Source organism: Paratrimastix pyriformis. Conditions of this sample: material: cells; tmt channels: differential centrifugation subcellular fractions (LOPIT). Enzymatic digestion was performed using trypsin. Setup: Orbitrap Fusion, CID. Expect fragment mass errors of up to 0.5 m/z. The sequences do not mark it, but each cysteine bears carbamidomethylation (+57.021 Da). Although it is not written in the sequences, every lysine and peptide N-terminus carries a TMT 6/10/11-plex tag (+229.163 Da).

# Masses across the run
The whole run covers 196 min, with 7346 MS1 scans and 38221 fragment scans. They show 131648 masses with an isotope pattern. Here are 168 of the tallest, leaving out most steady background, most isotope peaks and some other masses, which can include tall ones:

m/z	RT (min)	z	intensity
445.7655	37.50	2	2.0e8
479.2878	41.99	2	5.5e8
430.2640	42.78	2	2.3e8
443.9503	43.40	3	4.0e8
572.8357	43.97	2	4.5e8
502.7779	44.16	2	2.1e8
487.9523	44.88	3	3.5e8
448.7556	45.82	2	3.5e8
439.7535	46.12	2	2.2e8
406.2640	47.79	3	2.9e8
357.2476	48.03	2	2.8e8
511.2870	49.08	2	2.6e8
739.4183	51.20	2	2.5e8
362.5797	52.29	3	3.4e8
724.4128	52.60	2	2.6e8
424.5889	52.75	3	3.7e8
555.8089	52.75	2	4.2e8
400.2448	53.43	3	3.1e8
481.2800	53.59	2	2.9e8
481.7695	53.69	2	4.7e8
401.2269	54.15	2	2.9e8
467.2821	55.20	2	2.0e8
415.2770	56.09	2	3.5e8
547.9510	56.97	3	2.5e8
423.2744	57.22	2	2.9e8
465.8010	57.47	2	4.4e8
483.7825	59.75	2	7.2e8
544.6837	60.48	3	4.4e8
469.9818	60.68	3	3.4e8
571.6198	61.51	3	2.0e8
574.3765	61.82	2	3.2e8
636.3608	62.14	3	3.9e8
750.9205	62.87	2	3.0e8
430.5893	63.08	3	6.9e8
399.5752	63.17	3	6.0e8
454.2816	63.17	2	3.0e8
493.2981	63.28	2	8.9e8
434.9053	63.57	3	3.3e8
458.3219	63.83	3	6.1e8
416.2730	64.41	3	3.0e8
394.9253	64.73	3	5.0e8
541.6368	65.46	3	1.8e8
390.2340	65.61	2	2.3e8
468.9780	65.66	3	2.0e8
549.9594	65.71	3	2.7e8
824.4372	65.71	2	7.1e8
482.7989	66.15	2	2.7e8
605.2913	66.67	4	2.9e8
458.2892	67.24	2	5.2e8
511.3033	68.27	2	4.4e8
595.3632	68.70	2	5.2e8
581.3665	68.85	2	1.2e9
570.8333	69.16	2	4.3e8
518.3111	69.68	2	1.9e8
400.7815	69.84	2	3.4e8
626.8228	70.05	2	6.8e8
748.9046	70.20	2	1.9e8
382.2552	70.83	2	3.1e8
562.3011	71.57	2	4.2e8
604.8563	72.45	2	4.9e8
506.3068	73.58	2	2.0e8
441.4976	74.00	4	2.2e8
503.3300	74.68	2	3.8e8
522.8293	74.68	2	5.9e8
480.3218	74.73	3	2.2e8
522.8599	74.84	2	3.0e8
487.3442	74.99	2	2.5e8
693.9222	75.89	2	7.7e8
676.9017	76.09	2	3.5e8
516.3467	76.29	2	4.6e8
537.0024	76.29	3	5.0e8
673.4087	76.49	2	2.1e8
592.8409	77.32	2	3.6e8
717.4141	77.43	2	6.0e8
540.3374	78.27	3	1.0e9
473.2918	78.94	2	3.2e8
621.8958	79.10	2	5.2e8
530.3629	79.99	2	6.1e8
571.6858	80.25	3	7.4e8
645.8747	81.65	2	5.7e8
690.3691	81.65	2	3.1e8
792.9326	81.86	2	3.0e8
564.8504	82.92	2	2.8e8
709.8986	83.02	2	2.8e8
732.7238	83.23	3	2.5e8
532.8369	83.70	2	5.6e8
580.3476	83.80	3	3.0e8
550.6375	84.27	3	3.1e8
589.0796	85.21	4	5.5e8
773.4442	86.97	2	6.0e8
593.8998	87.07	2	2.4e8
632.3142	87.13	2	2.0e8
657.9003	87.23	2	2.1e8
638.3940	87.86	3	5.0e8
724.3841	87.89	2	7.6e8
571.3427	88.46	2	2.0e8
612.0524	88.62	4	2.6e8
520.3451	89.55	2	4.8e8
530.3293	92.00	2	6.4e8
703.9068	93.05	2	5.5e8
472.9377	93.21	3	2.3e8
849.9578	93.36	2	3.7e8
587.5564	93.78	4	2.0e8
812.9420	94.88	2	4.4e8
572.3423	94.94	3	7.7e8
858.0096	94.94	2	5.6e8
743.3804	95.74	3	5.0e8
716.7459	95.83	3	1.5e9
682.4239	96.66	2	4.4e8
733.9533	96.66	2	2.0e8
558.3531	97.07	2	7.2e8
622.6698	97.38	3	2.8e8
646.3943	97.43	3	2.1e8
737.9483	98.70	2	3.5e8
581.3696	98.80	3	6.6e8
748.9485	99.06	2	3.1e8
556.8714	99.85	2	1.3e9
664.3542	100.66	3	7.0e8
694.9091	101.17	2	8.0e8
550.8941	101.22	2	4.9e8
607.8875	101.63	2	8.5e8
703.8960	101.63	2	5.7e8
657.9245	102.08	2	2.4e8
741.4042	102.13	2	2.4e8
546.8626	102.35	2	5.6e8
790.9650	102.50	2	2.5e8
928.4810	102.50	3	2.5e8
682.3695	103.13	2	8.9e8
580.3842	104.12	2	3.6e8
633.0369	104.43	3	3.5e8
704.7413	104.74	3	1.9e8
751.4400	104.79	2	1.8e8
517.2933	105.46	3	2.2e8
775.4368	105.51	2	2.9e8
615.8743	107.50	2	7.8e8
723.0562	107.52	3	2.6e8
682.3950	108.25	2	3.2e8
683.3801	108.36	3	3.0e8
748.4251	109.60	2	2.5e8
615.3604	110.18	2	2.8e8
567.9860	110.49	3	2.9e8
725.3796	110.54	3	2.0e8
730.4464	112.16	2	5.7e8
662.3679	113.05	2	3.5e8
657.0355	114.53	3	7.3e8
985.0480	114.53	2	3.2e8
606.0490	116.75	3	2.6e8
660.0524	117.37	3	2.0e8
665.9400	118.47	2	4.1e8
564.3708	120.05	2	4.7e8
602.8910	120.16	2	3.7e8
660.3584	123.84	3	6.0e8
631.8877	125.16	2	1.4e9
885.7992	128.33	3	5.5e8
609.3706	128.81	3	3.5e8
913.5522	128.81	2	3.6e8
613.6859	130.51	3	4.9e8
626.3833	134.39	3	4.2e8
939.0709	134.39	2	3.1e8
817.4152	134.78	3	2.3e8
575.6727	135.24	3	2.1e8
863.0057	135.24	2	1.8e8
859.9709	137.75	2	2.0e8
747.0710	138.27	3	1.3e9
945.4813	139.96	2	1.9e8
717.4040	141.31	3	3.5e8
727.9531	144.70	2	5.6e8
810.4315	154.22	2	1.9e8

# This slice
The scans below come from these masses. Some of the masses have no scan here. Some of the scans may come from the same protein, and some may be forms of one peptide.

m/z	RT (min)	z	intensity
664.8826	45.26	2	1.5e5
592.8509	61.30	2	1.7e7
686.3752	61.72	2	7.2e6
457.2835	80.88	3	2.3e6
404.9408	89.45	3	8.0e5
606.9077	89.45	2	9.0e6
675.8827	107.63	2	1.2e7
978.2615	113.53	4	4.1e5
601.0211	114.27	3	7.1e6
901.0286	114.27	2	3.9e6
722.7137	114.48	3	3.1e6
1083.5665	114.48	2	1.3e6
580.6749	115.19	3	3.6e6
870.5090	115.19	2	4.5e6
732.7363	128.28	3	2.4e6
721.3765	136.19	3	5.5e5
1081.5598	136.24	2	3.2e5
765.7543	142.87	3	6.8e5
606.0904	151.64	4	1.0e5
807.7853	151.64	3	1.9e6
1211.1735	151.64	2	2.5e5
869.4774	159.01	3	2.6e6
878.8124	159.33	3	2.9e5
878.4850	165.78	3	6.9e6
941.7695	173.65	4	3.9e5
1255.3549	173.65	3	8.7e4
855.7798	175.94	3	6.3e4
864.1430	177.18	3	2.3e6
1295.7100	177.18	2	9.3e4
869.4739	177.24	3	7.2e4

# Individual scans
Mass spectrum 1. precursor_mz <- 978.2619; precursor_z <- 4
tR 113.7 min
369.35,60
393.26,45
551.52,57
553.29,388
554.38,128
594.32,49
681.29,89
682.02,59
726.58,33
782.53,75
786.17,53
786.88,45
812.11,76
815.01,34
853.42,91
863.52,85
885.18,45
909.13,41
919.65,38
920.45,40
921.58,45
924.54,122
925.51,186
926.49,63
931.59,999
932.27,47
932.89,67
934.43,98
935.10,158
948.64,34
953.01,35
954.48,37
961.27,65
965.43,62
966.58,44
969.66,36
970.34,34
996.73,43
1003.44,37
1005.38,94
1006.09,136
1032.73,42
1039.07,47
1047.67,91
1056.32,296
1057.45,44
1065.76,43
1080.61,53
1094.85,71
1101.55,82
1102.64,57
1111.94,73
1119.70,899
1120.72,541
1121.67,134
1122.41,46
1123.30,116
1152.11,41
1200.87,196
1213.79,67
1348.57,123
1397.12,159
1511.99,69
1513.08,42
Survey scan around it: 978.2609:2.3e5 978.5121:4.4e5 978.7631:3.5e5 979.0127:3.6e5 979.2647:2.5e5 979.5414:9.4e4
Ions assigned: 369.35 [y3], 553.29 [y5], 681.29 [y6], 782.53 [y7], 853.42 [y8], 924.54 [y9], 919.65 [y20^2], 1039.07 [y23^2], 1123.30 [y25^2], 931.59 [b7], 1032.73 [b8], 1119.70 [b9], 1511.99 [b13], 1101.55 [b9-18], 554.38 [y5 isotope], 1102.64 [b9-18 isotope], 1120.72 [b9 isotope], 1513.08 [b13 isotope]
Leading candidate: GAVM[Oxidation]LVDTSPPPTPGPAAPASATPSATAAGVAATQPSPPR
Probability: 90%
Lower-ranked matches: none found
From: Autophagy-related protein 18 (PAPYR_7472, A0ABQ8UK71)

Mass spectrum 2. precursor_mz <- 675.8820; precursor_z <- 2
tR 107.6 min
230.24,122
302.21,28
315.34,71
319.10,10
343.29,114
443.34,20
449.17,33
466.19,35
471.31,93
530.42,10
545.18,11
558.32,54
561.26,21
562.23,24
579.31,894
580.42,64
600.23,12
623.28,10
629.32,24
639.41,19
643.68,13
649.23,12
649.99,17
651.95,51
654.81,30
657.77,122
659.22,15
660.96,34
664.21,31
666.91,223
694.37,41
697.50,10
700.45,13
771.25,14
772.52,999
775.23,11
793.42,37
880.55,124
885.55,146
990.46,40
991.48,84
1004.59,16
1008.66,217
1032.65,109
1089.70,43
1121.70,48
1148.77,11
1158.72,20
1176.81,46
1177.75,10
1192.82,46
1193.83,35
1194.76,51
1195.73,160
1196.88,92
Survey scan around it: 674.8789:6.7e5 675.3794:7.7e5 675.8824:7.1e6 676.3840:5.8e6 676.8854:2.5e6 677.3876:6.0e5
Ions assigned: 466.19 [y4], 579.31 [y5], 694.37 [y6], 793.42 [y7], 880.55 [y8], 1008.66 [y9], 343.29 [b1], 471.31 [b2], 558.32 [b3], 772.52 [b5], 885.55 [b6], 1032.65 [b7], 1089.70 [b8], 1176.81 [b9], 302.21 [y3-17], 449.17 [y4-17], 561.26 [y5-18], 562.23 [y5-17], 990.46 [y9-18], 991.48 [y9-17], 315.34 [a1], 666.91 [parent-18^2], 580.42 [y5 isotope], 1177.75 [b9 isotope]
Leading candidate: IQSVDLFGSR
Probability: 99%
Lower-ranked matches: none found
From: Hydrolase (PAPYR_5102, A0ABQ8UNH1)

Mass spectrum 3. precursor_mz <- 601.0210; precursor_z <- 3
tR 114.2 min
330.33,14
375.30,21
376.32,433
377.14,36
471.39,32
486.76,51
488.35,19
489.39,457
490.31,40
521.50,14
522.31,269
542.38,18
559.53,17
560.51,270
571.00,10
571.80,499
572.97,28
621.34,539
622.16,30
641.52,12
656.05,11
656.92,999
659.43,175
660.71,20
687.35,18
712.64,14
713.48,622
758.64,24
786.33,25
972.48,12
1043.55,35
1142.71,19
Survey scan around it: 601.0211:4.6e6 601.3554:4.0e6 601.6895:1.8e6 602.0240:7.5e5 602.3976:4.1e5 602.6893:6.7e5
Ions assigned: 376.32 [y1], 489.39 [y2], 560.51 [y3], 659.43 [y4], 758.64 [y5], 786.33 [b5], 972.48 [b7], 486.76 [b7^2], 1043.55 [b8], 522.31 [b8^2], 1142.71 [b9], 571.80 [b9^2], 621.34 [b10^2], 656.92 [b11^2], 713.48 [b12^2], 377.14 [y1 isotope], 490.31 [y2 isotope]
Leading candidate: DENVVGEAVVAIK
Probability: 99%
Lower-ranked matches: none found
From: AP-3 complex subunit beta (PAPYR_3863, A0ABQ8URH9)

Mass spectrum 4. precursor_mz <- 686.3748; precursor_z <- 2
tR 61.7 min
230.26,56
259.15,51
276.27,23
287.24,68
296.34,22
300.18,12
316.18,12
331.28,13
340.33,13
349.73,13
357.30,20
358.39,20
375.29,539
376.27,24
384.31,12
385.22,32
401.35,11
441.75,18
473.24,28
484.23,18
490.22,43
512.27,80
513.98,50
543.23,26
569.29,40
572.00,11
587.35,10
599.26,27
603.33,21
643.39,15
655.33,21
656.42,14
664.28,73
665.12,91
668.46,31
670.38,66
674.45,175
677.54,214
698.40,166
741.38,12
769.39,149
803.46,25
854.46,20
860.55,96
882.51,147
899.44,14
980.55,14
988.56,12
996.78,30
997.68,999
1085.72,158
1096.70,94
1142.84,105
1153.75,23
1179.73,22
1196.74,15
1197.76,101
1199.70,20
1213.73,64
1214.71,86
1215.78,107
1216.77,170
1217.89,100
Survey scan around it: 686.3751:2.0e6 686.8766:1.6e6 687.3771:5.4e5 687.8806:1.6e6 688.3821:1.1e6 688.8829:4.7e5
Ions assigned: 276.27 [y2], 375.29 [y3], 490.22 [y4], 603.33 [y5], 674.45 [y6], 803.46 [y7], 860.55 [y8], 1085.72 [y10], 287.24 [b1], 512.27 [b3], 569.29 [b4], 698.40 [b5], 769.39 [b6], 882.51 [b7], 997.68 [b8], 1096.70 [b9], 1197.76 [b10], 473.24 [y4-17], 1179.73 [b10-18], 670.38 [a5], 677.54 [parent-18^2], 376.27 [y3 isotope]
Leading candidate: GPQGEAIDVTR
Probability: 99%
Lower-ranked matches: none found
From: Flavin reductase (PAPYR_4552, A0ABQ8UP58)

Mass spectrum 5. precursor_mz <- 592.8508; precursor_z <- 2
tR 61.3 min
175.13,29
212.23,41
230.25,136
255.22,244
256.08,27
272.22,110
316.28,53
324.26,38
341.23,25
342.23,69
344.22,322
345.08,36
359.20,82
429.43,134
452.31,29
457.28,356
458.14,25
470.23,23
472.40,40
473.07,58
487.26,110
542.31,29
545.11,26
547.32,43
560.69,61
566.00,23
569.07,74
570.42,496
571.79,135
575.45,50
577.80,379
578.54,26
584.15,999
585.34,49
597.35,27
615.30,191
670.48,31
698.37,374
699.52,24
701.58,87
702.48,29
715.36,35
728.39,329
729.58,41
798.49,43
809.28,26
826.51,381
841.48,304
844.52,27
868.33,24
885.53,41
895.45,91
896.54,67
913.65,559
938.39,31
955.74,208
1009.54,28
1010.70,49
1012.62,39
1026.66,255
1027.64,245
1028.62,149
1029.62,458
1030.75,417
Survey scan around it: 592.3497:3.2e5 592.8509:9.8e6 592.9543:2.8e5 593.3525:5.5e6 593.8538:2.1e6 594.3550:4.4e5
Ions assigned: 175.13 [y1], 272.22 [y2], 359.20 [y3], 487.26 [y4], 615.30 [y5], 728.39 [y6], 841.48 [y7], 344.22 [b1], 457.28 [b2], 570.42 [b3], 698.37 [b4], 826.51 [b5], 913.65 [b6], 1010.70 [b7], 255.22 [y2-17], 341.23 [y3-18], 342.23 [y3-17], 470.23 [y4-17], 597.35 [y5-18], 895.45 [b6-18], 316.28 [a1], 429.43 [a2], 542.31 [a3], 670.48 [a4], 798.49 [a5], 885.53 [a6], 584.15 [parent-18^2], 458.14 [b2 isotope], 699.52 [b4 isotope], 729.58 [y6 isotope]
Leading candidate: NLLQQSPR
Probability: 99%
Lower-ranked matches: none found
From: AP-3 complex subunit beta (PAPYR_3863, A0ABQ8URH9)

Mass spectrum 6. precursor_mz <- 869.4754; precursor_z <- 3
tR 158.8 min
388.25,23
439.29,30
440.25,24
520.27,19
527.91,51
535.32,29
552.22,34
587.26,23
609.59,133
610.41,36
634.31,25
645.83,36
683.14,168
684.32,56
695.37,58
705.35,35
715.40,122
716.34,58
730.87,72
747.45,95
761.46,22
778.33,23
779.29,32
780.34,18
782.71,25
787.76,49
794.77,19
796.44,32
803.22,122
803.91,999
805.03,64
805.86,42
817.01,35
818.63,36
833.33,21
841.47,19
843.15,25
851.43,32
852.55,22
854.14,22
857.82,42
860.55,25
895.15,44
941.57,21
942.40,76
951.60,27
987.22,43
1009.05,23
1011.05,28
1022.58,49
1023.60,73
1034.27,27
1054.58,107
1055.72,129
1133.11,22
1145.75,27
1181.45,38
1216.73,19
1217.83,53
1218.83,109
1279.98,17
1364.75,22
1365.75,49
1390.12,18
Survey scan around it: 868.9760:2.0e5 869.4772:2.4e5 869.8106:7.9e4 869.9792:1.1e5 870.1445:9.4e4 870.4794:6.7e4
Ions assigned: 388.25 [y4], 535.32 [y5], 634.31 [y6], 705.35 [y7], 818.63 [y8], 1217.83 [y12], 609.59 [y12^2], 695.37 [b11^2], 730.87 [b12^2], 851.43 [b14^2], 895.15 [b15^2], 951.60 [b16^2], 987.22 [b17^2], 1145.75 [b20^2]
Leading candidate: LTYESPEVAAVALQSIAVM[Oxidation]AAAR
Probability: 90%
Lower-ranked matches: none found
From: AP-3 complex subunit beta (PAPYR_3863, A0ABQ8URH9)

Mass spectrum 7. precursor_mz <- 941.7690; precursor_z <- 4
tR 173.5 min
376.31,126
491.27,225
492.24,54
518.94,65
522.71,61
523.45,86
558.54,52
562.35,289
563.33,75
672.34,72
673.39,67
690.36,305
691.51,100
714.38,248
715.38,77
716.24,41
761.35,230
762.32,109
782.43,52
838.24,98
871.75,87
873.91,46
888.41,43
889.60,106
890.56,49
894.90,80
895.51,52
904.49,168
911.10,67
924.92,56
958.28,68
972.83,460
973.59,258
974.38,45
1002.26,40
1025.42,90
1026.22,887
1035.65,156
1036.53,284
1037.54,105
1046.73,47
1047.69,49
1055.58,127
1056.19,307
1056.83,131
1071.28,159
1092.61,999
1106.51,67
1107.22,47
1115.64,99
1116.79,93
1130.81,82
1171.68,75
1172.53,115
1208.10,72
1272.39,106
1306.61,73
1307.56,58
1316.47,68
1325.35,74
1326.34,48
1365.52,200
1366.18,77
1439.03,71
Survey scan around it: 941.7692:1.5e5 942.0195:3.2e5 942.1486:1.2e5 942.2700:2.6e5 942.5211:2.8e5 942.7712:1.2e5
Ions assigned: 376.31 [y1], 491.27 [y2], 562.35 [y3], 690.36 [y4], 761.35 [y5], 889.60 [y6], 1036.53 [y7], 518.94 [y7^2], 911.10 [y15^2], 1325.35 [y22^2], 1035.65 [y27^3], 563.33 [b3], 1115.64 [b9], 894.90 [b15^2], 972.83 [b16^2], 1171.68 [b20^2], 672.34 [y4-18], 492.24 [y2 isotope], 691.51 [y4 isotope], 762.32 [y5 isotope], 890.56 [y6 isotope], 1037.54 [y7 isotope]
Leading candidate: AVYPVTLAAPYGELLRPVAMAESVFQAQADK
Probability: 99%
Lower-ranked matches: none found
From: AP-3 complex subunit beta (PAPYR_3863, A0ABQ8URH9)

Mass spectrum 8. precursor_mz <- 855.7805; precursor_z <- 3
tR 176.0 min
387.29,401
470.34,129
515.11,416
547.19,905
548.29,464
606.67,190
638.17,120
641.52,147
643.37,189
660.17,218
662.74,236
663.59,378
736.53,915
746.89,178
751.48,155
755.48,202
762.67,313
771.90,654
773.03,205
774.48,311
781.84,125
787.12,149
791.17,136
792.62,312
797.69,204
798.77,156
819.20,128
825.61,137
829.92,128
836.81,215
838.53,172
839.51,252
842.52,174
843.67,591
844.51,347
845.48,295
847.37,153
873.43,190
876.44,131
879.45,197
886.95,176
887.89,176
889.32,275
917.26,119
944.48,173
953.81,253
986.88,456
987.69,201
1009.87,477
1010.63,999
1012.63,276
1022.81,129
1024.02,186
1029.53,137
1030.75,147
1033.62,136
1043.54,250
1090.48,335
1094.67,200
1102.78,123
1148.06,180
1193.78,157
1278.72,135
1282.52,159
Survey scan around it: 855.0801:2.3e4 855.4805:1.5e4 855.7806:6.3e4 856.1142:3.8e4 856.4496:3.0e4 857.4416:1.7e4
Ions assigned: 387.29 [y3], 547.19 [y4], 660.17 [y5], 876.44 [y7], 1094.67 [y9], 847.37 [y15^2], 774.48 [b5], 873.43 [b6], 1043.54 [b8], 606.67 [b10^2], 736.53 [b12^2], 771.90 [b13^2], 889.32 [b15^2], 953.81 [b16^2], 1009.87 [b17^2], 1090.48 [b18^2], 643.37 [b4-18 or y5-17]
Leading candidate: DNTTLVLGPALFAFSEICPDR
Probability: 90%
Lower-ranked matches: none found
From: AP-3 complex subunit beta (PAPYR_3863, A0ABQ8URH9)

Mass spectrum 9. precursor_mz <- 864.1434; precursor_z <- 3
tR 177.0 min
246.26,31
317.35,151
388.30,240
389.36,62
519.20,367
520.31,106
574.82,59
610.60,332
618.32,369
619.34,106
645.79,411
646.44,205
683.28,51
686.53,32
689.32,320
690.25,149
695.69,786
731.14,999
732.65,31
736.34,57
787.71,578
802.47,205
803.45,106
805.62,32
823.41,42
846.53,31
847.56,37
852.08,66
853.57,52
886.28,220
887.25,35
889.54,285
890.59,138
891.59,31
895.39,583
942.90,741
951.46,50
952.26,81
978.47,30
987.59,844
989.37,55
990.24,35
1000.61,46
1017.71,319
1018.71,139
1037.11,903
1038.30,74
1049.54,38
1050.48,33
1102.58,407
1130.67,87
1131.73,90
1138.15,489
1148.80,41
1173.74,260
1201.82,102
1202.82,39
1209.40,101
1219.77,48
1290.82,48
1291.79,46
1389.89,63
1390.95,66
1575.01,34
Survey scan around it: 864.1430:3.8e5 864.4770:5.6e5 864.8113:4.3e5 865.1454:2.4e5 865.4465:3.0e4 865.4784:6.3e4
Relative to scan 6, the neutral mass is about 16.00 Da lighter. The peaks in common include scan 6's b11^2, b12^2, b15^2, b16^2 and y4. Shifted by that mass: scan 6's y5 to 519.20, y6 to 618.32, y7 to 689.32, y8 to 802.47, y12 to 1201.82.
Ions assigned: 246.26 [y2], 317.35 [y3], 388.30 [y4], 519.20 [y5], 618.32 [y6], 689.32 [y7], 802.47 [y8], 889.54 [y9], 1017.71 [y10], 1130.67 [y11], 1201.82 [y12], 736.34 [b4], 823.41 [b5], 1049.54 [b7], 1148.80 [b8], 1219.77 [b9], 610.60 [b9^2], 1290.82 [b10], 1389.89 [b11], 695.69 [b11^2], 731.14 [b12^2], 787.71 [b13^2], 895.39 [b15^2], 951.46 [b16^2], 1102.58 [b19^2], 1000.61 [y10-17], 886.28 [b15-18^2], 942.90 [b16-18^2], 389.36 [y4 isotope], 520.31 [y5 isotope], 619.34 [y6 isotope], 690.25 [y7 isotope], 803.45 [y8 isotope], 890.59 [y9 isotope], 1018.71 [y10 isotope], 1202.82 [y12 isotope], 1291.79 [b10 isotope], 1390.95 [b11 isotope]
Leading candidate: LTYESPEVAAVALQSIAVMAAAR
Probability: 99%
Lower-ranked matches: none found
From: AP-3 complex subunit beta (PAPYR_3863, A0ABQ8URH9)

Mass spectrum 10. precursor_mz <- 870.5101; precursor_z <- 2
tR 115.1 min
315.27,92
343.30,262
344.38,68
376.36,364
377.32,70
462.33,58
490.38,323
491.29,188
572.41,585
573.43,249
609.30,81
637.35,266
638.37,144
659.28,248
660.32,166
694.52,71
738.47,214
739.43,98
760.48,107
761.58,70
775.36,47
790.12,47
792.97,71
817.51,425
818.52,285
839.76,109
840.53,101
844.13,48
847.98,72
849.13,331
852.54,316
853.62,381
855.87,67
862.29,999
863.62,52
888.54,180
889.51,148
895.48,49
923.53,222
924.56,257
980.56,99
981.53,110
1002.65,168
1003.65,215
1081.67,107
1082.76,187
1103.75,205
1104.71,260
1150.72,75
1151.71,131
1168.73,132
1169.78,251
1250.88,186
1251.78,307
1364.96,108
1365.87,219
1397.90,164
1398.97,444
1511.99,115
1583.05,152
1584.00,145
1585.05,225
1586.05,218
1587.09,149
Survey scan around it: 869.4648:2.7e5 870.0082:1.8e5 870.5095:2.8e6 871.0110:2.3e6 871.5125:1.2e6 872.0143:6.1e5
Ions assigned: 376.36 [y1], 572.41 [y3], 760.48 [y5], 817.51 [y6], 888.54 [y7], 1002.65 [y8], 1103.75 [y9], 1397.90 [y11], 343.30 [b1], 490.38 [b2], 637.35 [b3], 738.47 [b4], 852.54 [b5], 923.53 [b6], 980.56 [b7], 1081.67 [b8], 1168.73 [b9], 1150.72 [b9-18], 1151.71 [b9-17], 315.27 [a1], 462.33 [a2], 609.30 [a3], 895.48 [a6], 377.32 [y1 isotope], 573.43 [y3 isotope], 638.37 [b3 isotope], 739.43 [b4 isotope], 818.52 [y6 isotope]
Leading candidate: LFFTNAGTSPVK
Probability: 99%
Lower-ranked matches: none found
From: AP-3 complex subunit beta (PAPYR_3863, A0ABQ8URH9)

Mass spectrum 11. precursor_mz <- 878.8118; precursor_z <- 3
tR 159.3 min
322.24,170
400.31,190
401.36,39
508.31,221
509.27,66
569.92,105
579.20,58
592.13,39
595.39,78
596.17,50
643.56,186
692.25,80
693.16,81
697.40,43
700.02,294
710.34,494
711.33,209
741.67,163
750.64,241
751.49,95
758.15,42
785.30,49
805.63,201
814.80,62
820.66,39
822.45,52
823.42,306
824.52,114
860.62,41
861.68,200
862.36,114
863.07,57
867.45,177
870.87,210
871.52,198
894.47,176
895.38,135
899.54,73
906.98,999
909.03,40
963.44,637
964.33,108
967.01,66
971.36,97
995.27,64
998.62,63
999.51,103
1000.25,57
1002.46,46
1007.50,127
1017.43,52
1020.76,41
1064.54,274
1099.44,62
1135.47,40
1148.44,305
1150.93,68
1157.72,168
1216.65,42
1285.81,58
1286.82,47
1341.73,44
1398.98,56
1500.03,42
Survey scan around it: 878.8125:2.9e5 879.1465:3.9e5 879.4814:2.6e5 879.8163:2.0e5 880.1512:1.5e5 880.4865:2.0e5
Ions assigned: 322.24 [y2], 508.31 [y4], 595.39 [y5], 710.34 [y6], 823.42 [y7], 894.47 [y8], 1007.50 [y9], 1135.47 [y10], 400.31 [b2], 697.40 [b5], 899.54 [b7], 998.62 [b8], 1285.81 [b11], 643.56 [b11^2], 700.02 [b12^2], 750.64 [b13^2], 870.87 [b15^2], 906.98 [b16^2], 963.44 [b17^2], 1020.76 [b18^2], 1064.54 [b19^2], 692.25 [y6-18], 741.67 [b13-18^2], 805.63 [b14-18^2], 1148.44 [b21-18^2], 401.36 [b2 isotope], 509.27 [y4 isotope], 711.33 [y6 isotope], 824.52 [y7 isotope], 1286.82 [b11 isotope]
Leading candidate: AVPVTSDVSAELTQLAIN[Deamidated]SSVFR
Probability: 95%
Lower-ranked matches: none found
From: Hydrolase (PAPYR_5102, A0ABQ8UNH1)

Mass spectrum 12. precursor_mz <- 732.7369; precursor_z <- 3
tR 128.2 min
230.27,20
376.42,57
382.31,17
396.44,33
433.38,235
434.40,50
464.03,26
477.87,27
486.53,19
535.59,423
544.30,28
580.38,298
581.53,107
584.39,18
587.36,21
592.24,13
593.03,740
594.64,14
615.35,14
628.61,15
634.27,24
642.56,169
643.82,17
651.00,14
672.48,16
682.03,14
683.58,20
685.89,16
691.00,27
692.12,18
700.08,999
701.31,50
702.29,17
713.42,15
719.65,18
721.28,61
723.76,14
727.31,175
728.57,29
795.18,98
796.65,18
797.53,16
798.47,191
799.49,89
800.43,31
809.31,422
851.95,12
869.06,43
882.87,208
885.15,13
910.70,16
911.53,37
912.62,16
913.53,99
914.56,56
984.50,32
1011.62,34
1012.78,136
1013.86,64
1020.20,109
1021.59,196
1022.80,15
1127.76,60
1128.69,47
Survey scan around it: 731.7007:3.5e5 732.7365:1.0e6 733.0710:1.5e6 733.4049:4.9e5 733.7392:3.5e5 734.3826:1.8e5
Ions assigned: 376.42 [y1], 433.38 [y2], 580.38 [y3], 798.47 [y5], 913.53 [y6], 1012.78 [y7], 1127.76 [y8], 587.36 [b1], 396.44 [b3^2], 477.87 [b4^2], 535.59 [b5^2], 593.03 [b6^2], 642.56 [b7^2], 700.08 [b8^2], 809.31 [b10^2], 882.87 [b11^2], 691.00 [b8-18^2], 434.40 [y2 isotope], 581.53 [y3 isotope], 799.49 [y5 isotope], 914.56 [y6 isotope], 1013.86 [y7 isotope], 1128.69 [y8 isotope]
Leading candidate: KGFYDDVDAFFGK
Probability: 99%
Lower-ranked matches: none found
From: AP-3 complex subunit beta (PAPYR_3863, A0ABQ8URH9)

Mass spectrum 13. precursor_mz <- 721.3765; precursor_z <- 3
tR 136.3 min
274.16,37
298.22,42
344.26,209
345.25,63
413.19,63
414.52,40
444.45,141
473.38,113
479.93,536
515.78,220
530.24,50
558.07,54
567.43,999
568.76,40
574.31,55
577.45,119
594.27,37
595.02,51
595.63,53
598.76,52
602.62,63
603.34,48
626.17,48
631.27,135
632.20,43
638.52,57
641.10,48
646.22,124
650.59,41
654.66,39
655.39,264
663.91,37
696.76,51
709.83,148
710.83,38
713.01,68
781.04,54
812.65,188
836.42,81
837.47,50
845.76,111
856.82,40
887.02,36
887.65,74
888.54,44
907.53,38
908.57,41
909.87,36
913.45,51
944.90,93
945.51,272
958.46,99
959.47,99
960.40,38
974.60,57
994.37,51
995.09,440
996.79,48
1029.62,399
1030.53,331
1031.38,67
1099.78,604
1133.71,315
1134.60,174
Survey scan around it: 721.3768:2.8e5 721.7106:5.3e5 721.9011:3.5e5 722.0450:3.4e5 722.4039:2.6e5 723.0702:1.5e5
Ions assigned: 274.16 [y2], 473.38 [y4], 574.31 [y5], 836.42 [y7], 907.53 [y8], 1133.71 [y10], 567.43 [y10^2], 638.52 [y12^2], 414.52 [b2], 577.45 [b3], 887.65 [b5], 444.45 [b5^2], 958.46 [b6], 479.93 [b6^2], 1029.62 [b7], 663.91 [b10^2], 845.76 [b13^2], 944.90 [b15^2], 837.47 [y7 isotope], 888.54 [b5 isotope], 1030.53 [b7 isotope], 1134.60 [y10 isotope]
Leading candidate: ALYFYAAPEADFTQAVR
Probability: 99%
Lower-ranked matches: none found
From: AP-3 complex subunit beta (PAPYR_3863, A0ABQ8URH9)

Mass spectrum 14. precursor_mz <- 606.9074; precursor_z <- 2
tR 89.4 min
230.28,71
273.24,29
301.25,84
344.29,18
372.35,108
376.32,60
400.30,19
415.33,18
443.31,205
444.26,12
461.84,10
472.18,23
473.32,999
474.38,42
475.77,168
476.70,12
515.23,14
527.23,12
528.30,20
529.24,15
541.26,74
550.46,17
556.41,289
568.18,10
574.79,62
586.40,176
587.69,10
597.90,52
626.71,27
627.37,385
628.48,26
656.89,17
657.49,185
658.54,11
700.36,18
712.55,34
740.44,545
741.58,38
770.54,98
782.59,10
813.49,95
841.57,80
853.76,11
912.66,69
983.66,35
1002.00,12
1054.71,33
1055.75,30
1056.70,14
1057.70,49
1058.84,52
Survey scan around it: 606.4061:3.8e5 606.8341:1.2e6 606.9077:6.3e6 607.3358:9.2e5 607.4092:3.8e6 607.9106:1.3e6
Ions assigned: 376.32 [y1], 473.32 [y2], 586.40 [y3], 657.49 [y4], 770.54 [y5], 841.57 [y6], 912.66 [y7], 301.25 [b1], 372.35 [b2], 443.31 [b3], 556.41 [b4], 627.37 [b5], 740.44 [b6], 273.24 [a1], 712.55 [a6], 597.90 [parent-18^2], 444.26 [b3 isotope], 474.38 [y2 isotope], 628.48 [b5 isotope], 658.54 [y4 isotope], 741.58 [b6 isotope]
Leading candidate: AAALAIPK
Probability: 99%
Lower-ranked matches: none found
From: AP-3 complex subunit beta (PAPYR_3863, A0ABQ8URH9)

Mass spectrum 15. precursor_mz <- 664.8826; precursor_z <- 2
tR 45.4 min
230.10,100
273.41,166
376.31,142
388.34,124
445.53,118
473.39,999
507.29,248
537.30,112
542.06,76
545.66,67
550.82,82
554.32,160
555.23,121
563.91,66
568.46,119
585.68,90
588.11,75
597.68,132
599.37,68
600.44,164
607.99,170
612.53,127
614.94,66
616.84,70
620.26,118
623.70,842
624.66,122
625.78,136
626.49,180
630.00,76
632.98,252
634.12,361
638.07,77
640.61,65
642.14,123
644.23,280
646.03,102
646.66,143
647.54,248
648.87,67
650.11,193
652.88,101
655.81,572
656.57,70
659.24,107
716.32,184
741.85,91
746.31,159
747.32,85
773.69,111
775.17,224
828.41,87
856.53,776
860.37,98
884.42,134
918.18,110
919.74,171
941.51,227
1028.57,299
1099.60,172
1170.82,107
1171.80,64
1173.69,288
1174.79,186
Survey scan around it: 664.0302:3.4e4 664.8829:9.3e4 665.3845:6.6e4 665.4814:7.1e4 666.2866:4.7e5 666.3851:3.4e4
Ions assigned: 376.31 [y1], 473.39 [y2], 716.32 [y5], 884.42 [y7], 941.51 [y8], 1028.57 [y9], 388.34 [b2], 856.53 [b8], 828.41 [a8], 655.81 [parent-18^2]
Leading candidate: ASGPAGGEPK
Probability: 99%
Lower-ranked matches: none found
From: AP-3 complex subunit beta (PAPYR_3863, A0ABQ8URH9)

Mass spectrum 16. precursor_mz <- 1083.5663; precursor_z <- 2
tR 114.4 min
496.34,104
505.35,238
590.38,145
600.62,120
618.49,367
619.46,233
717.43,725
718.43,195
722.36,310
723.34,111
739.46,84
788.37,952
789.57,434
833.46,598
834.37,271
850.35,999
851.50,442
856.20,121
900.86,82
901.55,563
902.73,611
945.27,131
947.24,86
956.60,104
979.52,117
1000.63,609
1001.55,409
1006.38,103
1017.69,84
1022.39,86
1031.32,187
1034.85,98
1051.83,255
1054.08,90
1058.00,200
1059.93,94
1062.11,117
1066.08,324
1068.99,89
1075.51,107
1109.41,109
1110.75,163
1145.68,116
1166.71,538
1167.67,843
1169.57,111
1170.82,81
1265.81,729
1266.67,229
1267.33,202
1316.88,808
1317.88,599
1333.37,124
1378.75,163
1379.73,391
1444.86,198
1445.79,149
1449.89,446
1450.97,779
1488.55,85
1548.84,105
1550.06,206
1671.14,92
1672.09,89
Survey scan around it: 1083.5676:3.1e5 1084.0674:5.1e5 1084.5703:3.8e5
Ions assigned: 496.34 [y4], 722.36 [y6], 850.35 [y7], 1022.39 [y9], 1109.41 [y10], 1166.71 [y11], 1265.81 [y12], 1378.75 [y13], 1449.89 [y14], 1548.84 [y15], 505.35 [b3], 618.49 [b4], 717.43 [b5], 788.37 [b6], 901.55 [b7], 1000.63 [b8], 1316.88 [b12], 1444.86 [b13], 590.38 [a4], 718.43 [b5 isotope], 723.34 [y6 isotope], 789.57 [b6 isotope], 851.50 [y7 isotope], 1001.55 [b8 isotope], 1266.67 [y12 isotope], 1317.88 [b12 isotope], 1445.79 [b13 isotope]
Leading candidate: STSLVAIVGSGDQPEFSSR
Probability: 99%
Lower-ranked matches: none found
From: Autophagy-related protein 18 (PAPYR_7472, A0ABQ8UK71)

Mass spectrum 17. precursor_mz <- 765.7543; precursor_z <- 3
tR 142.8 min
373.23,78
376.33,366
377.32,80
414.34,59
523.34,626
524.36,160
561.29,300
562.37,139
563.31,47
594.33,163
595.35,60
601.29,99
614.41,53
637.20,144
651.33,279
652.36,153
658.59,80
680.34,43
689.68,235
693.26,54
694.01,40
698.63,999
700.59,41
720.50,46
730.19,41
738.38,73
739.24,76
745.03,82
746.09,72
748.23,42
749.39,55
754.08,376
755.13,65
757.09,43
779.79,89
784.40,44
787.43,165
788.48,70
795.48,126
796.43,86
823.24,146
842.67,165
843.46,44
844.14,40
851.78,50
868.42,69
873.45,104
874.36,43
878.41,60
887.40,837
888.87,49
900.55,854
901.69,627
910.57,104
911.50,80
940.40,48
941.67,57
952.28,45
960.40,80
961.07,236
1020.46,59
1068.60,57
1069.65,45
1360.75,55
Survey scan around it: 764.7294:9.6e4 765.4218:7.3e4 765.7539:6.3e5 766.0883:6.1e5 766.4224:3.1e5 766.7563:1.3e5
Ions assigned: 376.33 [y1], 523.34 [y2], 594.33 [y3], 651.33 [y4], 738.38 [y5], 795.48 [y6], 910.57 [y7], 614.41 [y10^2], 698.63 [y12^2], 941.67 [y16^2], 414.34 [b2], 561.29 [b3], 658.59 [b4], 787.43 [b5], 900.55 [b6], 1068.60 [b8], 637.20 [b10^2], 779.79 [b13^2], 823.24 [b14^2], 887.40 [b16^2], 960.40 [b17^2], 720.50 [y5-18], 842.67 [b15-18^2], 377.32 [y1 isotope], 524.36 [y2 isotope], 562.37 [b3 isotope], 595.35 [y3 isotope], 652.36 [y4 isotope], 788.48 [b5 isotope], 901.69 [b6 isotope], 1069.65 [b8 isotope]
Leading candidate: ALFPEIPAGM[Oxidation]LDGSGAFK
Probability: 99%
Lower-ranked matches: none found
From: Hydrolase (PAPYR_5102, A0ABQ8UNH1)

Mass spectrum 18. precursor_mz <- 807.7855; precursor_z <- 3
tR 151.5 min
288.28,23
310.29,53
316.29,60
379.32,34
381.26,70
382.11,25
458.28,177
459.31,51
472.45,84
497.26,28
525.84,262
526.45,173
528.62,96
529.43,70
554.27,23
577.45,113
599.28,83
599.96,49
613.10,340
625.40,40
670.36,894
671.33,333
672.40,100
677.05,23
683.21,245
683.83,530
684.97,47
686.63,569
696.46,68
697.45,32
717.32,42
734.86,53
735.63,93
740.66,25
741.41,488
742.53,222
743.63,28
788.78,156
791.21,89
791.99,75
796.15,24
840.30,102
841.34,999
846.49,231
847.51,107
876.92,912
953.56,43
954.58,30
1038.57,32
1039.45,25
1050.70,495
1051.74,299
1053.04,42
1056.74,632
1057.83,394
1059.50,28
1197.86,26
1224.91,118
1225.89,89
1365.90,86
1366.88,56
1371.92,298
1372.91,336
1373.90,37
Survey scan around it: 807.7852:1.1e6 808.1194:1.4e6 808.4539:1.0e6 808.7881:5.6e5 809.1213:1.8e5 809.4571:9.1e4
Ions assigned: 458.28 [y4], 670.36 [y6], 741.41 [y7], 840.30 [y8], 953.56 [y9], 1050.70 [y10], 525.84 [y10^2], 1197.86 [y11], 599.28 [y11^2], 1365.90 [y13], 683.83 [y13^2], 788.78 [y15^2], 497.26 [b3], 554.27 [b4], 717.32 [b5], 846.49 [b6], 472.45 [b7^2], 1056.74 [b8], 577.45 [b9^2], 1224.91 [b10], 613.10 [b10^2], 1371.92 [b11], 686.63 [b11^2], 734.86 [b12^2], 841.34 [b14^2], 876.92 [b15^2], 1038.57 [b8-18], 459.31 [y4 isotope], 671.33 [y6 isotope], 742.53 [y7 isotope], 847.51 [b6 isotope], 954.58 [y9 isotope], 1039.45 [b8-18 isotope], 1051.74 [y10 isotope], 1057.83 [b8 isotope], 1225.89 [b10 isotope], 1366.88 [y13 isotope]
Leading candidate: PVAGYEPLPAFPLVAPDPSVR
Probability: 99%
Lower-ranked matches: none found
From: AP-3 complex subunit beta (PAPYR_3863, A0ABQ8URH9)

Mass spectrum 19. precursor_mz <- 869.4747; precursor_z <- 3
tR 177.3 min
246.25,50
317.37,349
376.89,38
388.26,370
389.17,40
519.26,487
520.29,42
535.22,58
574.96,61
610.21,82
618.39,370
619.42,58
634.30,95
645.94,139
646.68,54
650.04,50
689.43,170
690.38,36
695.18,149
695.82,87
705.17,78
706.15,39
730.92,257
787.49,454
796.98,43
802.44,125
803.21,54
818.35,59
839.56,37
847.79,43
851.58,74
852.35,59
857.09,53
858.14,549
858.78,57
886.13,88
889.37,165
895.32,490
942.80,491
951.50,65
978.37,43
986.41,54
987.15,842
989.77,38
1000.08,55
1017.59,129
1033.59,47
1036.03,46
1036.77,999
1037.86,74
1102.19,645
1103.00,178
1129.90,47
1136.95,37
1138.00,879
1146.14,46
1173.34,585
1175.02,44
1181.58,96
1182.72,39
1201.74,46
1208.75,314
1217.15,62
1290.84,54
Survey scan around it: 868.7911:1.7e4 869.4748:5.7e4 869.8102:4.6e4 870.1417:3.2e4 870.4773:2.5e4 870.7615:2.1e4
The same precursor as scan 6, but 18 min later. Shared peaks include scan 6's b14^2, b15^2, b16^2, b17^2, y4, y5, y6 and y8.
Ions assigned: 246.25 [y2], 317.37 [y3], 388.26 [y4], 535.22 [y5], 634.30 [y6], 818.35 [y8], 1033.59 [y10], 1290.84 [b10], 645.94 [b10^2], 695.82 [b11^2], 730.92 [b12^2], 787.49 [b13^2], 851.58 [b14^2], 895.32 [b15^2], 951.50 [b16^2], 987.15 [b17^2], 1036.77 [b18^2], 1181.58 [b21^2], 1201.74 [b9-18], 886.13 [b15-18^2], 942.80 [b16-18^2], 389.17 [y4 isotope]
Leading candidate: LTYESPEVAAVALQSIAVM[Oxidation]AAAR
Probability: 90%
Lower-ranked matches: none found
From: AP-3 complex subunit beta (PAPYR_3863, A0ABQ8URH9)

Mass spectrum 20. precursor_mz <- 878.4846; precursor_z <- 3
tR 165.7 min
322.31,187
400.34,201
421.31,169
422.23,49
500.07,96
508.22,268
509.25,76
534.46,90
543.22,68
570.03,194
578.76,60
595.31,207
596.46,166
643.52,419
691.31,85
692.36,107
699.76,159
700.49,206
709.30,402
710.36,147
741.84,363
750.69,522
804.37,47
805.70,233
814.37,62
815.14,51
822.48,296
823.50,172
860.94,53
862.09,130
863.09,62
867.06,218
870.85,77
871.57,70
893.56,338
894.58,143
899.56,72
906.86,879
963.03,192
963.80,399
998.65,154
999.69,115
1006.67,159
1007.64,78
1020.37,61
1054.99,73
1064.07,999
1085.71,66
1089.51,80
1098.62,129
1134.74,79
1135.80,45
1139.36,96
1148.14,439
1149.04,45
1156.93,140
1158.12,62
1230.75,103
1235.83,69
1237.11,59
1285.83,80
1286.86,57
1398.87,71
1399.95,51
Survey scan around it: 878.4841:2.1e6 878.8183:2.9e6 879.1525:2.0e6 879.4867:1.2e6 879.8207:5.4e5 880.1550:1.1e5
Compared with scan 11, this peptide measures about 0.98 Da lighter. The peaks in common include scan 11's b13^2, b16^2, b17^2, b18^2, b19^2, y2, y4 and y5.
Ions assigned: 322.31 [y2], 421.31 [y3], 508.22 [y4], 595.31 [y5], 709.30 [y6], 822.48 [y7], 893.56 [y8], 1006.67 [y9], 1134.74 [y10], 1235.83 [y11], 400.34 [b2], 899.56 [b7], 998.65 [b8], 500.07 [b8^2], 1085.71 [b9], 1285.83 [b11], 643.52 [b11^2], 1398.87 [b12], 699.76 [b12^2], 750.69 [b13^2], 906.86 [b16^2], 963.03 [b17^2], 1020.37 [b18^2], 1064.07 [b19^2], 1156.93 [b21^2], 692.36 [y6-17], 805.70 [b14-18^2], 862.09 [b15-18^2], 422.23 [y3 isotope], 509.25 [y4 isotope], 710.36 [y6 isotope], 823.50 [y7 isotope], 894.58 [y8 isotope], 999.69 [b8 isotope], 1007.64 [y9 isotope], 1135.80 [y10 isotope], 1286.86 [b11 isotope], 1399.95 [b12 isotope]
Leading candidate: AVPVTSDVSAELTQLAINSSVFR
Probability: 99%
Lower-ranked matches: none found
From: Hydrolase (PAPYR_5102, A0ABQ8UNH1)

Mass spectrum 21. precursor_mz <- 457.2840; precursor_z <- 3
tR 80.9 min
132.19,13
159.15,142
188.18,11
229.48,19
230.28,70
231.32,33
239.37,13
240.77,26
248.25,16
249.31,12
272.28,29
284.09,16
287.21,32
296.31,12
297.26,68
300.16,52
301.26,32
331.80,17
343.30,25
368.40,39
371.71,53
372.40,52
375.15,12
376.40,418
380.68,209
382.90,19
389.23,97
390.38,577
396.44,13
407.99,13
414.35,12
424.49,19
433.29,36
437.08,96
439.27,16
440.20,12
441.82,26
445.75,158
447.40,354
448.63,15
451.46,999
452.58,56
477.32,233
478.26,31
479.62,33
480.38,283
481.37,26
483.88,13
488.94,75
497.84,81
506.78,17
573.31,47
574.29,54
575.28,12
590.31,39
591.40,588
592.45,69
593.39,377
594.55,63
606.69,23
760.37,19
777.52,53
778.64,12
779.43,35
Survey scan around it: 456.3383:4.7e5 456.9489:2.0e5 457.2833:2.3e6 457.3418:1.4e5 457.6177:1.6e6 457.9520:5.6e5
Ions assigned: 376.40 [y1], 477.32 [y2], 591.40 [y3], 777.52 [y4], 389.23 [y4^2], 445.75 [y5^2], 343.30 [b1], 480.38 [b2], 240.77 [b2^2], 593.39 [b3], 297.26 [b3^2], 779.43 [b4], 390.38 [b4^2], 447.40 [b5^2], 497.84 [b6^2], 573.31 [y3-18], 437.08 [y5-18^2], 451.46 [parent-18^3], 159.15 [immonium W], 478.26 [y2 isotope], 481.37 [b2 isotope], 592.45 [y3 isotope], 594.55 [b3 isotope], 778.64 [y4 isotope]
Leading candidate: LHLWNTK
Probability: 99%
Lower-ranked matches: none found
From: Autophagy-related protein 18 (PAPYR_7472, A0ABQ8UK71)

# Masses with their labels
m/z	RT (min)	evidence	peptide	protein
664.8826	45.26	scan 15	ASGPAGGEPK	AP-3 complex subunit beta (A0ABQ8URH9)
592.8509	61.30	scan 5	NLLQQSPR	AP-3 complex subunit beta (A0ABQ8URH9)
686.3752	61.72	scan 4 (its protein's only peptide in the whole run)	GPQGEAIDVTR	Flavin reductase (A0ABQ8UP58) (rests on one peptide)
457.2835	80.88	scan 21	LHLWNTK	Autophagy-related protein 18 (A0ABQ8UK71)
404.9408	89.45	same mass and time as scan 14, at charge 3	AAALAIPK	AP-3 complex subunit beta (A0ABQ8URH9)
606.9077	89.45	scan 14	AAALAIPK	AP-3 complex subunit beta (A0ABQ8URH9)
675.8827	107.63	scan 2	IQSVDLFGSR	Hydrolase (A0ABQ8UNH1)
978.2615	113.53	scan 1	GAVM[Oxidation]LVDTSPPPTPGPAAPASATPSATAAGVAATQPSPPR	Autophagy-related protein 18 (A0ABQ8UK71)
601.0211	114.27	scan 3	DENVVGEAVVAIK	AP-3 complex subunit beta (A0ABQ8URH9)
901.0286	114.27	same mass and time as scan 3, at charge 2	DENVVGEAVVAIK	AP-3 complex subunit beta (A0ABQ8URH9)
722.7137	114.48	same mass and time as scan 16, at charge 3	STSLVAIVGSGDQPEFSSR	Autophagy-related protein 18 (A0ABQ8UK71)
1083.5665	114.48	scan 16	STSLVAIVGSGDQPEFSSR	Autophagy-related protein 18 (A0ABQ8UK71)
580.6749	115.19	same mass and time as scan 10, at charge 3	LFFTNAGTSPVK	AP-3 complex subunit beta (A0ABQ8URH9)
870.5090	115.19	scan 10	LFFTNAGTSPVK	AP-3 complex subunit beta (A0ABQ8URH9)
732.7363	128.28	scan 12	KGFYDDVDAFFGK	AP-3 complex subunit beta (A0ABQ8URH9)
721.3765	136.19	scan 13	ALYFYAAPEADFTQAVR	AP-3 complex subunit beta (A0ABQ8URH9)
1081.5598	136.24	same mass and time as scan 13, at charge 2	ALYFYAAPEADFTQAVR	AP-3 complex subunit beta (A0ABQ8URH9)
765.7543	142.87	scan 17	ALFPEIPAGM[Oxidation]LDGSGAFK	Hydrolase (A0ABQ8UNH1)
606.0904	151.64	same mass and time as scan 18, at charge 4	PVAGYEPLPAFPLVAPDPSVR	AP-3 complex subunit beta (A0ABQ8URH9)
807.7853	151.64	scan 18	PVAGYEPLPAFPLVAPDPSVR	AP-3 complex subunit beta (A0ABQ8URH9)
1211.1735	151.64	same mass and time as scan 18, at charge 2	PVAGYEPLPAFPLVAPDPSVR	AP-3 complex subunit beta (A0ABQ8URH9)
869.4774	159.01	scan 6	LTYESPEVAAVALQSIAVM[Oxidation]AAAR	AP-3 complex subunit beta (A0ABQ8URH9)
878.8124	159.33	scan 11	AVPVTSDVSAELTQLAIN[Deamidated]SSVFR	Hydrolase (A0ABQ8UNH1)
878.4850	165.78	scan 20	AVPVTSDVSAELTQLAINSSVFR	Hydrolase (A0ABQ8UNH1)
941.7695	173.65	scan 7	AVYPVTLAAPYGELLRPVAMAESVFQAQADK	AP-3 complex subunit beta (A0ABQ8URH9)
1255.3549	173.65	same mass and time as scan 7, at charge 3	AVYPVTLAAPYGELLRPVAMAESVFQAQADK	AP-3 complex subunit beta (A0ABQ8URH9)
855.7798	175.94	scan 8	DNTTLVLGPALFAFSEICPDR	AP-3 complex subunit beta (A0ABQ8URH9)
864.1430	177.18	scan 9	LTYESPEVAAVALQSIAVMAAAR	AP-3 complex subunit beta (A0ABQ8URH9)
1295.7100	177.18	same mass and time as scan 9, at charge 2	LTYESPEVAAVALQSIAVMAAAR	AP-3 complex subunit beta (A0ABQ8URH9)
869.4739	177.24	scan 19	LTYESPEVAAVALQSIAVM[Oxidation]AAAR	AP-3 complex subunit beta (A0ABQ8URH9)

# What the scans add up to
- Scans 1, 16 and 21: 3 peptides of Autophagy-related protein 18 (PAPYR_7472, A0ABQ8UK71). These scans cover residues 60-78, 80-86 and 175-214 of its 377 residues.
- Scans 2, 11, 17 and 20: 3 peptides of Hydrolase (PAPYR_5102, A0ABQ8UNH1). These scans cover residues 10-32, 49-58 and 115-132 of its 263 residues.
- Scans 3, 5, 6, 7, 8, 9, 10, 12, 13, 14, 15, 18 and 19: 11 peptides of AP-3 complex subunit beta (PAPYR_3863, A0ABQ8URH9). These scans cover residues 143-150, 172-192, 254-263, 267-279, 344-360, 365-387, 497-517, 661-681, 865-876 and 938-968 of its 1070 residues.